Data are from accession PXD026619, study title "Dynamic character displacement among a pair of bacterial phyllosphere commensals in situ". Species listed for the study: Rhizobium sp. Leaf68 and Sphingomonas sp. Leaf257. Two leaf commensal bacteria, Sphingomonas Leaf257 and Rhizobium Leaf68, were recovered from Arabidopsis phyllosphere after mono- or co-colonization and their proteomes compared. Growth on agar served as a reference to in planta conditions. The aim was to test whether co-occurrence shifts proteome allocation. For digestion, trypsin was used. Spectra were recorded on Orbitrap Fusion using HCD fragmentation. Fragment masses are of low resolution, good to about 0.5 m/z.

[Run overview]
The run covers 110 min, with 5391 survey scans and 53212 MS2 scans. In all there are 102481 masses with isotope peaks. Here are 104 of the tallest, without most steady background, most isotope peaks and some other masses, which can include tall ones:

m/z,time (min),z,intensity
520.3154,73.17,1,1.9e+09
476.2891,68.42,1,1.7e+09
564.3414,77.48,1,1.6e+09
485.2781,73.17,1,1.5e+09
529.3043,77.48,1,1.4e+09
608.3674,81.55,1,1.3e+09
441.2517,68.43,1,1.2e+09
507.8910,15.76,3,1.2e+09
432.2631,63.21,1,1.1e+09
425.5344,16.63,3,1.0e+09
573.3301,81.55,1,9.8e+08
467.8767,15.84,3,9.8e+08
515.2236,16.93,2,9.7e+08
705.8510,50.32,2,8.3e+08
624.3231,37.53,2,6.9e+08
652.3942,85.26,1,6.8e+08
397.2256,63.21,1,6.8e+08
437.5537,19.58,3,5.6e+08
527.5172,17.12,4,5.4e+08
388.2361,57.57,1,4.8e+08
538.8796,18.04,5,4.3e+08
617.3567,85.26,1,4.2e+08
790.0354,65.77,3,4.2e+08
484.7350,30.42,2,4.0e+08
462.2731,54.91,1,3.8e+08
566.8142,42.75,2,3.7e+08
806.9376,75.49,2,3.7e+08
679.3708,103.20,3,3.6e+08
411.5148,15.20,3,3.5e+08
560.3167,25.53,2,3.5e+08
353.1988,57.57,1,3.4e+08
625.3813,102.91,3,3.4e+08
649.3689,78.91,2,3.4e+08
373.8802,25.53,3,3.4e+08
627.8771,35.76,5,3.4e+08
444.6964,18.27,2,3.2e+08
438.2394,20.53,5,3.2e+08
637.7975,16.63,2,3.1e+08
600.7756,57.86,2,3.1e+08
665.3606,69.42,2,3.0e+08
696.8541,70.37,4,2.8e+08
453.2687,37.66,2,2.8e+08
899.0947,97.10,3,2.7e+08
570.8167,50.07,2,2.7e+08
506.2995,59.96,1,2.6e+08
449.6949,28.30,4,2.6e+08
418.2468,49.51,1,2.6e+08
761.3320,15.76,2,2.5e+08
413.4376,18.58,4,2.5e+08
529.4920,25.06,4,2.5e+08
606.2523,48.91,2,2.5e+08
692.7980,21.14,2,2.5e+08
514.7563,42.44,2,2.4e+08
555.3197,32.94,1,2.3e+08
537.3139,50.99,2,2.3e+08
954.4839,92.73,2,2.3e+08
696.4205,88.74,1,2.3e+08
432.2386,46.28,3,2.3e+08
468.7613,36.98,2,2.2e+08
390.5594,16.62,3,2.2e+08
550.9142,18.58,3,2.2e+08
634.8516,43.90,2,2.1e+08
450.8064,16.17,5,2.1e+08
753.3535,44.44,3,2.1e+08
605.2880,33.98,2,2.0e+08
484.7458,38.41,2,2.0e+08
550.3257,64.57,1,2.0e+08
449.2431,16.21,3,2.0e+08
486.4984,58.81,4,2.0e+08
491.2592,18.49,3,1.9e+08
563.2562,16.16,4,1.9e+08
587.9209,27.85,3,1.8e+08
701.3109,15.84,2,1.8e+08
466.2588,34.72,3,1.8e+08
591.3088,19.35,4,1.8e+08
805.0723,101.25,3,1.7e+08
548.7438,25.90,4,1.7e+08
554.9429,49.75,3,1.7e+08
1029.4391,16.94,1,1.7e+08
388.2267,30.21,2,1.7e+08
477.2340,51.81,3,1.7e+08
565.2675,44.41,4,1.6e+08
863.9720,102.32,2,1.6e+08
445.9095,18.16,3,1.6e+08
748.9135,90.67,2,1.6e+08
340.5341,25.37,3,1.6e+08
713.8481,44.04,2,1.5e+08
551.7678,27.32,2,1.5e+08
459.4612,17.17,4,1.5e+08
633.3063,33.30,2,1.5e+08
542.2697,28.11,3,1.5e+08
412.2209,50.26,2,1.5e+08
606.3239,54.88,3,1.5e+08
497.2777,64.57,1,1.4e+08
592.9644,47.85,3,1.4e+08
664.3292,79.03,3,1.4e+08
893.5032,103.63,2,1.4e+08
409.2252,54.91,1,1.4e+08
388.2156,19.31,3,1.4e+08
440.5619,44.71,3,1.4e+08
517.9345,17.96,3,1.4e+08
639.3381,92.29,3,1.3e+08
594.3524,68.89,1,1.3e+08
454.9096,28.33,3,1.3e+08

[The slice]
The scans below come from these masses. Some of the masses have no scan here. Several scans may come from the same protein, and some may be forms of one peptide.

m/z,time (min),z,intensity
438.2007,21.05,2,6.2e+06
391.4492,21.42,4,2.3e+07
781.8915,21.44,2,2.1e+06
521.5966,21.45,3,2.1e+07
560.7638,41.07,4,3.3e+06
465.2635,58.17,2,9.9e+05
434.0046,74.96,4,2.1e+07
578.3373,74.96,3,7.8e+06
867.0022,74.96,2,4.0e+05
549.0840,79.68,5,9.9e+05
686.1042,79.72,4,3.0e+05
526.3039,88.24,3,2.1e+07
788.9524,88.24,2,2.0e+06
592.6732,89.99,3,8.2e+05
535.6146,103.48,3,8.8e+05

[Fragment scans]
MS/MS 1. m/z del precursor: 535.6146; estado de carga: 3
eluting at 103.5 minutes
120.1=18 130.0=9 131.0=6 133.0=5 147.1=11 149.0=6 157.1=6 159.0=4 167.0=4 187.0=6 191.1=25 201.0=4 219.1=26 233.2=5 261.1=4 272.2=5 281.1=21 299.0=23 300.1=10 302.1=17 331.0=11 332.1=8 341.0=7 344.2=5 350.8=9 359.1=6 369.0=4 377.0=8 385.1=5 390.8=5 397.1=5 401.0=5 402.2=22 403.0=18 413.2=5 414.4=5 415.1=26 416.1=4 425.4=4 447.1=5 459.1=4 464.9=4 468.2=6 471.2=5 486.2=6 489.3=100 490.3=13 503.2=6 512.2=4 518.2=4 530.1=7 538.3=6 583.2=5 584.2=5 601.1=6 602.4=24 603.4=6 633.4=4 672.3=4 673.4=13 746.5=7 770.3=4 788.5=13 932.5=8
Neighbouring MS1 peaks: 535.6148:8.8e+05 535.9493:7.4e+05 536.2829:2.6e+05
Putative peptide: AFIADDLADALSAVRG (0.99)
Matched peaks: 120.1 (imm F) | 191.1 (a2+) | 219.1 (b2+) | 402.2 (y4+) | 489.3 (y5+) | 518.2 (b5+) | 602.4 (y6+) | 603.4 (y6+ 13C) | 633.4 (b6+) | 673.4 (y7+) | 788.5 (y8+) | 932.5 (b9+)

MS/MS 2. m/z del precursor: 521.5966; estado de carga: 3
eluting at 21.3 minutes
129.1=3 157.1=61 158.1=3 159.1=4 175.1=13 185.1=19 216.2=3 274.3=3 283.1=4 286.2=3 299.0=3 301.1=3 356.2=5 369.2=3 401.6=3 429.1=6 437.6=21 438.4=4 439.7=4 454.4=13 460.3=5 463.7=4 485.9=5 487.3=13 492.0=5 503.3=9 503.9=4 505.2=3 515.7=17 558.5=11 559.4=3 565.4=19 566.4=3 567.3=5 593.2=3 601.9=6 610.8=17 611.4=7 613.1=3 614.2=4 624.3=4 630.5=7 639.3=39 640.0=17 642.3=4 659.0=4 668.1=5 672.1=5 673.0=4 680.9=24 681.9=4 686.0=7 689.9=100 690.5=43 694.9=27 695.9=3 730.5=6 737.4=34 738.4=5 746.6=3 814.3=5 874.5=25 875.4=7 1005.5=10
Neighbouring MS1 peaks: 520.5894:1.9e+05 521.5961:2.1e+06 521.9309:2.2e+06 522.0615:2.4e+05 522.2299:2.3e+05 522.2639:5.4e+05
Putative peptide: ALTGSQMHGDKYVR (0.99)
Matched peaks: 157.1 (a2+ or y1-H2O+) | 175.1 (y1+) | 185.1 (b2+) | 274.3 (y2+) | 286.2 (b3+) | 369.2 (y6++) | 437.6 (y7++) | 503.3 (y8++) | 515.7 (precursor-H2O+++) | 558.5 (y9-H2O++) | 565.4 (y4+) | 566.4 (y4+ 13C) | 567.3 (y9++) | 610.8 (y10++) | 639.3 (y11++) | 680.9 (y12-H2O++) | 689.9 (y12++) | 694.9 (b13++) | 737.4 (y6+) | 738.4 (y6+ 13C) | 746.6 (y13++) | 874.5 (y7+) | 875.4 (y7+ 13C) | 1005.5 (y8+)

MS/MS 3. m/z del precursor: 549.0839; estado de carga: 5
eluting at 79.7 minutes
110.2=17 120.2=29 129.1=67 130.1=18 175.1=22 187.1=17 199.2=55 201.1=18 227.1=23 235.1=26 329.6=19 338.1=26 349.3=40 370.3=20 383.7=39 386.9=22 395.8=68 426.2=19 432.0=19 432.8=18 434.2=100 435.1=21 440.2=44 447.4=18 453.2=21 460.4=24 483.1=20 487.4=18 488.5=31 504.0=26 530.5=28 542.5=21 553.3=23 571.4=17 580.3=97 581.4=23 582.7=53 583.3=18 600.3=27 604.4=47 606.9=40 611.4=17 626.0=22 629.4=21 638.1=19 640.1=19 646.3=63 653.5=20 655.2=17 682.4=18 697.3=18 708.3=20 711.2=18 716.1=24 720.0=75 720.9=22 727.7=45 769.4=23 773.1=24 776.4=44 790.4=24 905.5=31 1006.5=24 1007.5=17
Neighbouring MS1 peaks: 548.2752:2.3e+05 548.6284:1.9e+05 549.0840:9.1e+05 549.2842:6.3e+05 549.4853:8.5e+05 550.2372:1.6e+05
Putative peptide: ILTPHGGEFTHLFGEVTDDKLSATR (0.99)
Matched peaks: 110.2 (imm H) | 120.2 (imm F) | 175.1 (y1+) | 199.2 (a2+) | 227.1 (b2+) | 395.8 (y7++) | 434.2 (y4+) | 435.1 (y4+ 13C) | 504.0 (y9++) | 553.3 (y10++) | 646.3 (y12++) | 720.0 (y13++) | 727.7 (y20+++) | 776.4 (y14++) | 790.4 (y7+) | 905.5 (y8+) | 1006.5 (y9+) | 1007.5 (y9+ 13C)

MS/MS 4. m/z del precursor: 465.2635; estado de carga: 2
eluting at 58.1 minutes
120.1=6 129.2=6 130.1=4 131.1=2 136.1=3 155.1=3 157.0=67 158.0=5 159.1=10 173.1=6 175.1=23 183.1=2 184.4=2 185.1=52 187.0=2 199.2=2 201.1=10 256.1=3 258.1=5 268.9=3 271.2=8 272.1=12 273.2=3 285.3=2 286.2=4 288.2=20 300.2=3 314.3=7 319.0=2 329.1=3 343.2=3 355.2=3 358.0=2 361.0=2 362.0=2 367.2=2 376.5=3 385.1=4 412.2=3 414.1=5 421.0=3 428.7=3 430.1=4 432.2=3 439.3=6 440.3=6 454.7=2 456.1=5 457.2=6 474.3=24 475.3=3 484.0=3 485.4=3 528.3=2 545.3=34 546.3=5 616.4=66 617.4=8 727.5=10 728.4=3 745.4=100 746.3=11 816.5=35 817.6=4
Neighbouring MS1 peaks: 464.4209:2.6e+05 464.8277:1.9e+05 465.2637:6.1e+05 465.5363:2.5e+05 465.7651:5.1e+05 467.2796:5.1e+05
Putative peptide: LAEAAWLR (0.99)
Matched peaks: 157.0 (a2+ or y1-H2O+) | 159.1 (imm W) | 175.1 (y1+) | 185.1 (b2+) | 271.2 (y2-NH3+) | 286.2 (a3+) | 288.2 (y2+) | 314.3 (b3+) | 367.2 (b4-H2O+) | 385.1 (b4+) | 474.3 (y3+) | 475.3 (y3+ 13C) | 528.3 (y4-NH3+) | 545.3 (y4+) | 546.3 (y4+ 13C) | 616.4 (y5+) | 617.4 (y5+ 13C) | 727.5 (y6-H2O+ or a7+) | 745.4 (y6+) | 746.3 (y6+ 13C) | 816.5 (y7+) | 817.6 (y7+ 13C)

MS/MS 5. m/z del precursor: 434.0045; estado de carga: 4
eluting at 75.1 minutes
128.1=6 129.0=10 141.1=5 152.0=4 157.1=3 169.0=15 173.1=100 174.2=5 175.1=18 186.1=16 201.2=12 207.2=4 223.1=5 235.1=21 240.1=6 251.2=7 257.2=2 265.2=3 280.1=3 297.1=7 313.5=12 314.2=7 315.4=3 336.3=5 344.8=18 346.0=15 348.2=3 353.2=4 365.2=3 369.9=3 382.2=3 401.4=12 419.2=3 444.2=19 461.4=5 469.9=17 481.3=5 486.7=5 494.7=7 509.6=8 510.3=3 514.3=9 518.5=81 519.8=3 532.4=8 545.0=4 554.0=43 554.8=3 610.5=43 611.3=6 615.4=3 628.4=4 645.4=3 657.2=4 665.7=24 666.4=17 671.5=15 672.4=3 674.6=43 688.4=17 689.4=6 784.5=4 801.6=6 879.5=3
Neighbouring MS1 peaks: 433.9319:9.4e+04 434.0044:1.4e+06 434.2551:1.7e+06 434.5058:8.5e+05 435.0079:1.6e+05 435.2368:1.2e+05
Putative peptide: SLGQQLAPHLPFLRR (0.99)
Matched peaks: 173.1 (a2+) | 175.1 (y1+) | 201.2 (b2+) | 313.5 (y7+++) | 344.8 (y5++) | 401.4 (y6++) | 444.2 (y3+) | 469.9 (y7++) | 514.3 (b5+) | 518.5 (y8++) | 554.0 (y9++) | 610.5 (y10++) | 645.4 (b12++) | 671.5 (y5-NH3+) | 672.4 (y5-NH3+ 13C) | 674.6 (y11++) | 688.4 (y5+) | 689.4 (y5+ 13C) | 784.5 (y6-NH3+) | 801.6 (y6+)

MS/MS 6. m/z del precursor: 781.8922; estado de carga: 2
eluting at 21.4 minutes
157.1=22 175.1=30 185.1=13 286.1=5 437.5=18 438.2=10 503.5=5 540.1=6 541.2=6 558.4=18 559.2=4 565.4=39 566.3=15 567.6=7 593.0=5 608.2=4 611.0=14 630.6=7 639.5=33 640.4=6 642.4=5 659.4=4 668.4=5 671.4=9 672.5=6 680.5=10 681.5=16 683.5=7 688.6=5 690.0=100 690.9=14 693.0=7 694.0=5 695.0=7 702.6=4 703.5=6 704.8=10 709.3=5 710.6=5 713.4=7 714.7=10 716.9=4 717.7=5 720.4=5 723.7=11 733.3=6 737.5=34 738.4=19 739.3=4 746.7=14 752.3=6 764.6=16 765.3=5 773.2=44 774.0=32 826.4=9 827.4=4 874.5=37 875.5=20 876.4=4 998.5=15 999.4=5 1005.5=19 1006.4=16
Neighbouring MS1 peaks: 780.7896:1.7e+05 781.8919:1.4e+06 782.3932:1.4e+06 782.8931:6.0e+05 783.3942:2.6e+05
The same neutral mass as scan 2, at another charge and at about the same time. Recurring here: scan 2's y4+, y6+, y7+, y8+, y10++, y11++, y12++ and y13++.
Putative peptide: ALTGSQMHGDKYVR (0.99)
Matched peaks: 157.1 (y1-H2O+ or a2+) | 175.1 (y1+) | 185.1 (b2+) | 286.1 (b3+) | 558.4 (b6+) | 559.2 (b6+ 13C) | 565.4 (y4+) | 566.3 (y4+ 13C) | 611.0 (y10++) | 639.5 (y11++) | 671.4 (b7-H2O+) | 680.5 (y5+) | 690.0 (y12++) | 720.4 (y6-NH3+) | 737.5 (y6+) | 738.4 (y6+ 13C) | 746.7 (y13++) | 773.2 (precursor-H2O++) | 826.4 (b8+) | 827.4 (b8+ 13C) | 874.5 (y7+) | 875.5 (y7+ 13C) | 998.5 (b10+) | 999.4 (b10+ 13C) | 1005.5 (y8+)

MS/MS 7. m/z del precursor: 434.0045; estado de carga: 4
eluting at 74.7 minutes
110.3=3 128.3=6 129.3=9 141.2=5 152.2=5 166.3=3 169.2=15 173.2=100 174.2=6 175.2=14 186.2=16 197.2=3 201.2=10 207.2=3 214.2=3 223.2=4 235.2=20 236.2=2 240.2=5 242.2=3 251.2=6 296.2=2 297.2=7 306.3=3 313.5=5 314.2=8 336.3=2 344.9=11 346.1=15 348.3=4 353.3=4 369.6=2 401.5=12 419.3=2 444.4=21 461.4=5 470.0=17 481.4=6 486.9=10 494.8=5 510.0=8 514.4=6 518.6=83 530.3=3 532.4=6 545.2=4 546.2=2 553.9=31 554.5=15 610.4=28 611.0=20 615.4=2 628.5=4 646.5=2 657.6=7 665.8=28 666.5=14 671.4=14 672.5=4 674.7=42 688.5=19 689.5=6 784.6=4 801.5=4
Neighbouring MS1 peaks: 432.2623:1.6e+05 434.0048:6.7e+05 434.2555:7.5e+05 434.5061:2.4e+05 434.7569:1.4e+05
Same precursor as scan 5 and at about the same time. Shared peaks include scan 5's y5+, y5++, y6+, y6++, y7++, y8++, y9++ and y11++.
Putative peptide: SLGQQLAPHLPFLRR (0.99)
Matched peaks: 173.2 (a2+) | 175.2 (y1+) | 201.2 (b2+) | 240.2 (b3-H2O+) | 314.2 (y2-NH3+ or b6++) | 344.9 (y5++) | 346.1 (y8+++) | 401.5 (y6++) | 444.4 (y3+) | 470.0 (y7++) | 518.6 (y8++) | 553.9 (y9++) | 610.4 (y10++ or b6-NH3+) | 671.4 (y5-NH3+) | 672.5 (y5-NH3+ 13C) | 674.7 (y11++) | 688.5 (y5+) | 689.5 (y5+ 13C) | 784.6 (y6-NH3+) | 801.5 (y6+)

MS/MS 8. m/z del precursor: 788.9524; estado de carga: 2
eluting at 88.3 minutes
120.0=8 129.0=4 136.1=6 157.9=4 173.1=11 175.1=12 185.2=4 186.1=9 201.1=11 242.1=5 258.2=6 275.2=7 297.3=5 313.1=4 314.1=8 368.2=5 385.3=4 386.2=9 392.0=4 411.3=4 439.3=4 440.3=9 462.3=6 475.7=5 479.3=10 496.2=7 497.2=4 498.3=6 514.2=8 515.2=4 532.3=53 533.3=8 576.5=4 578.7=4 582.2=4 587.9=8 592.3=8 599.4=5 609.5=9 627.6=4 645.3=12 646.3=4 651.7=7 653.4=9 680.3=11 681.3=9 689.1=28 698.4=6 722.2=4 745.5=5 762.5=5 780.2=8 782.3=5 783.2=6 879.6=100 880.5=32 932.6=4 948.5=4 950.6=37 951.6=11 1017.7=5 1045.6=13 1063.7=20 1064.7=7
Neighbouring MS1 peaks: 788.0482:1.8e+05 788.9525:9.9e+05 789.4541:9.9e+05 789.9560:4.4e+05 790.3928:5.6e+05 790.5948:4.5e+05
Compared with scan 5, the neutral mass is about 156.10 Da lighter. The peaks in common include scan 5's b2+, b5+ and y1+. Shifted by that mass, divided by the ion's charge: scan 5's y5+ to 532.3 (y4+ here), y8++ to 440.3 (y7++ here), y9++ to 475.7 (y8++ here).
Putative peptide: SLGQQLAPHLPFLR (0.99)
Matched peaks: 120.0 (imm F) | 173.1 (a2+) | 175.1 (y1+) | 201.1 (b2+) | 258.2 (b3+) | 368.2 (b4-H2O+) | 386.2 (b4+) | 440.3 (y7++) | 475.7 (y8++) | 496.2 (b5-H2O+) | 514.2 (b5+) | 532.3 (y4+) | 533.3 (y4+ 13C) | 599.4 (a6+) | 609.5 (b6-H2O+) | 645.3 (y5+ or b12++) | 689.1 (y12++) | 698.4 (b7+) | 745.5 (y13++) | 780.2 (precursor-H2O++) | 879.6 (y7+) | 880.5 (y7+ 13C) | 950.6 (y8+) | 951.6 (y8+ 13C) | 1045.6 (b10+) | 1063.7 (y9+) | 1064.7 (y9+ 13C)

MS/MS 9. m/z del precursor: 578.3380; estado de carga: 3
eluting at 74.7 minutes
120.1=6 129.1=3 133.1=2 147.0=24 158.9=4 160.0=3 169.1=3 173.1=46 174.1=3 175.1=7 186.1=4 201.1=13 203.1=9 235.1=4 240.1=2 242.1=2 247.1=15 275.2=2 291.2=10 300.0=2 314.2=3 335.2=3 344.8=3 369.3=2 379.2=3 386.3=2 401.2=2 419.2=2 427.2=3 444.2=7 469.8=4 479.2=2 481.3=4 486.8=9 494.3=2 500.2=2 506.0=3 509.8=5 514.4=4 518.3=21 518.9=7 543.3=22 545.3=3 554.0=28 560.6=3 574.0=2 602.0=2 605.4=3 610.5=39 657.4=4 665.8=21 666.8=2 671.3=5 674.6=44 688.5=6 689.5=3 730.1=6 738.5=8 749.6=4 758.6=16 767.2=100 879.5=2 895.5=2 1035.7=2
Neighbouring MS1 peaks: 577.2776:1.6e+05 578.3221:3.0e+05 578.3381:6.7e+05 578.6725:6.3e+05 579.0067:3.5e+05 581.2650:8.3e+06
Same neutral mass as scan 5, in a different charge state and at about the same time. Recurring here: that scan's y1+, y3+, y5+, y7++, y8++, y9++, y10++ and y11++.
Putative peptide: SLGQQLAPHLPFLRR (0.99)
Matched peaks: 120.1 (imm F) | 173.1 (a2+) | 175.1 (y1+) | 201.1 (b2+) | 386.3 (b4+) | 444.2 (y3+) | 469.8 (y7++) | 518.3 (y8++) | 554.0 (y9++) | 610.5 (y10++) | 665.8 (y11-NH3++ or y11-H2O++) | 674.6 (y11++) | 688.5 (y5+) | 689.5 (y5+ 13C) | 738.5 (y12++) | 758.6 (y13-NH3++) | 767.2 (y13++) | 1035.7 (y8+)

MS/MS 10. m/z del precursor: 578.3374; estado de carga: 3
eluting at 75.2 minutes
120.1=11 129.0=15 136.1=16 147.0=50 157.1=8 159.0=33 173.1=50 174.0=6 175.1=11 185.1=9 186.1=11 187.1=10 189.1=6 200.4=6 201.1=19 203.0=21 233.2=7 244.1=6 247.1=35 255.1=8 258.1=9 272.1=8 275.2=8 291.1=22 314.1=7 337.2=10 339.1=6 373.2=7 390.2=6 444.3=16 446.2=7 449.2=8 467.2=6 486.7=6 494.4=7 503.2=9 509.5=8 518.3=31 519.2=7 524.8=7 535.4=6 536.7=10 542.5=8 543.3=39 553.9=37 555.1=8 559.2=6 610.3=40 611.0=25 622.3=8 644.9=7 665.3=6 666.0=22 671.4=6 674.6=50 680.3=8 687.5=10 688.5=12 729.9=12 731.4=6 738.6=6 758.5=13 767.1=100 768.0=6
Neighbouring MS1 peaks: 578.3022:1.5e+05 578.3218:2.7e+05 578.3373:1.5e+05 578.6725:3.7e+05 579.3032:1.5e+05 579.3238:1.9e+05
Same neutral mass as scan 5, at another charge and at about the same time. The peaks in common include scan 5's b2+, y1+, y3+, y5+, y8++, y9++, y10++ and y11++.
Putative peptide: SLGQQLAPHLPFLRR (0.99)
Matched peaks: 120.1 (imm F) | 173.1 (a2+) | 175.1 (y1+) | 201.1 (b2+) | 258.1 (b3+) | 444.3 (y3+) | 518.3 (y8++) | 553.9 (y9++) | 610.3 (y10++) | 671.4 (y5-NH3+) | 674.6 (y11++) | 688.5 (y5+) | 738.6 (y12++) | 767.1 (y13++)

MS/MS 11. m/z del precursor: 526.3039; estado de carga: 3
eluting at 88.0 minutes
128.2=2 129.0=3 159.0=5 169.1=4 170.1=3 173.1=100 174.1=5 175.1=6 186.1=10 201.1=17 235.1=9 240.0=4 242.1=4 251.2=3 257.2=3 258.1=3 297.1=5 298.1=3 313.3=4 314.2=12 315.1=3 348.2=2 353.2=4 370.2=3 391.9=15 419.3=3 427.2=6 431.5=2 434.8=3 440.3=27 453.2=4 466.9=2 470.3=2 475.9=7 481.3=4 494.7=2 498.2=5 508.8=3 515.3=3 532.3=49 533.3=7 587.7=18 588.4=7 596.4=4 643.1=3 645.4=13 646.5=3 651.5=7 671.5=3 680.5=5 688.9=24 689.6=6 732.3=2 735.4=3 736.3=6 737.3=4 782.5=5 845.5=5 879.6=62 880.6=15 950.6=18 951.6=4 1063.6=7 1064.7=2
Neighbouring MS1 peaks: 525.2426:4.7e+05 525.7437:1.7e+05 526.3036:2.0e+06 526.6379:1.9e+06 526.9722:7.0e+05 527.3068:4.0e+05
The same neutral mass as scan 8, in a different charge state and at about the same time. The peaks in common include scan 8's y1+, y4+, y7+, y7++, y8+, y8++, y9+ and y12++.
Putative peptide: SLGQQLAPHLPFLR (0.99)
Matched peaks: 173.1 (a2+) | 175.1 (y1+) | 201.1 (b2+) | 314.2 (b6++ or y5-H2O++) | 391.9 (y6++) | 440.3 (y7++) | 475.9 (y8++) | 515.3 (y4-NH3+) | 532.3 (y4+) | 533.3 (y4+ 13C) | 596.4 (y10++) | 645.4 (y5+) | 646.5 (y5+ 13C) | 688.9 (y12++) | 782.5 (y6+) | 879.6 (y7+) | 880.6 (y7+ 13C) | 950.6 (y8+) | 951.6 (y8+ 13C) | 1063.6 (y9+) | 1064.7 (y9+ 13C)

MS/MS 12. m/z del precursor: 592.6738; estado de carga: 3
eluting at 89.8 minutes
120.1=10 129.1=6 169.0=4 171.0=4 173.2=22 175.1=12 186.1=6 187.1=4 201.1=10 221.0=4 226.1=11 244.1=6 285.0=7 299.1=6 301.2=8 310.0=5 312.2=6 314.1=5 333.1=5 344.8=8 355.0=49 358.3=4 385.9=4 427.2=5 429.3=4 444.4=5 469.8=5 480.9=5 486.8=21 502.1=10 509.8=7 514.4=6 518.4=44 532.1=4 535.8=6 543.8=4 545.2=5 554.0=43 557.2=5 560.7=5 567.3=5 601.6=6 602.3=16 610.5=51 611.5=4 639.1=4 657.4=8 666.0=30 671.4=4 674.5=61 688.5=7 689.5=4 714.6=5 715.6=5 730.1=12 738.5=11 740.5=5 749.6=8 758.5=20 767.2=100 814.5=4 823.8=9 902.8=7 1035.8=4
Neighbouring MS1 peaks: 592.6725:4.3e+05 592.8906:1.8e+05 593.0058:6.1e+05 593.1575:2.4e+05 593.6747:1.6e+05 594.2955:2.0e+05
Against scan 9, the neutral mass is about 43.01 Da heavier. The peaks in common include scan 9's y5+, y8+, y8++, y9++, y10++, y11++, y12++ and y13++. Moved by the same mass: scan 9's b2+ to 244.1, b4+ to 429.3.
Putative peptide: [Carbamyl]-SLGQQLAPHLPFLRR (0.85)
Matched peaks: 120.1 (imm F) | 175.1 (y1+) | 226.1 (b2-H2O+) | 244.1 (b2+) | 301.2 (b3+) | 429.3 (b4+) | 444.4 (y3+) | 518.4 (y8++) | 554.0 (y9++) | 557.2 (b5+) | 610.5 (y10++) | 674.5 (y11++) | 688.5 (y5+) | 689.5 (y5+ 13C) | 738.5 (y12++) | 767.2 (y13++) | 823.8 (y14++) | 1035.8 (y8+)

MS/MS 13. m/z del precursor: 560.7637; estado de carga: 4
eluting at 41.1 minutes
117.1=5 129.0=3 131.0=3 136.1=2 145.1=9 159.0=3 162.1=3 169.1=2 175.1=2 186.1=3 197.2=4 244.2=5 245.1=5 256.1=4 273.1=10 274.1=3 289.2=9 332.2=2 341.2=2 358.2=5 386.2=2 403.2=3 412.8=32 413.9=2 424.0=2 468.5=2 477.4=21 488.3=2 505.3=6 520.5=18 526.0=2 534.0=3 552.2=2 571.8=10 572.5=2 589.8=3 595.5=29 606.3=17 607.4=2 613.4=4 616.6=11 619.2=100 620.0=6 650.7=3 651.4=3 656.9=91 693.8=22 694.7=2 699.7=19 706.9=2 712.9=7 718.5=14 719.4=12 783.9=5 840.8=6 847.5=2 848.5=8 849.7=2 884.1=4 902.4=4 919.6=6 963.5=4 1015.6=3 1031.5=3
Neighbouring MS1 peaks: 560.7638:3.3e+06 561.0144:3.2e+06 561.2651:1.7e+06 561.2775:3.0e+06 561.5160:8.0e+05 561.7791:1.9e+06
Putative peptide: none found

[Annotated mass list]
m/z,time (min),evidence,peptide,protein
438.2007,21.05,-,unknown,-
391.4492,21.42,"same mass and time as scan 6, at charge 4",ALTGSQMHGDKYVR,Response regulator (A0ABU5LRT3)
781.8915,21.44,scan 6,ALTGSQMHGDKYVR,Response regulator (A0ABU5LRT3)
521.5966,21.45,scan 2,ALTGSQMHGDKYVR,Response regulator (A0ABU5LRT3)
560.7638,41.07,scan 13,unknown,-
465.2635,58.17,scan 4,LAEAAWLR,a variant or close relative of nnrE
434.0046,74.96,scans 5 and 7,SLGQQLAPHLPFLRR,Response regulator (A0ABU5LRT3)
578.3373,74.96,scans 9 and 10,SLGQQLAPHLPFLRR,Response regulator (A0ABU5LRT3)
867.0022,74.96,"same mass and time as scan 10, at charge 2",SLGQQLAPHLPFLRR,Response regulator (A0ABU5LRT3)
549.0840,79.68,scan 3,ILTPHGGEFTHLFGEVTDDKLSATR,nnrE
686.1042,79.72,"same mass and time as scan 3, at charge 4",ILTPHGGEFTHLFGEVTDDKLSATR,nnrE
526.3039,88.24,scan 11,SLGQQLAPHLPFLR,Response regulator (A0ABU5LRT3)
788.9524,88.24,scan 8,SLGQQLAPHLPFLR,Response regulator (A0ABU5LRT3)
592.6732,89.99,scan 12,[Carbamyl]-SLGQQLAPHLPFLRR,Response regulator (A0ABU5LRT3)
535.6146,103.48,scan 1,AFIADDLADALSAVRG,nnrE

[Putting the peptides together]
- Scans 1, 3 and 4: 3 peptides of Bifunctional NAD(P)H-hydrate repair enzyme (nnrE, A0ABU5LLS1, Sphingomonas sanguinis) or of its close relatives.
- Scans 2, 5, 6, 7, 8, 9, 10, 11 and 12: 3 peptides of Response regulator (N4G62_11490, A0ABU5LRT3, Sphingomonas sanguinis). These scans cover residues 2-16 and 20-33 of its 266 residues.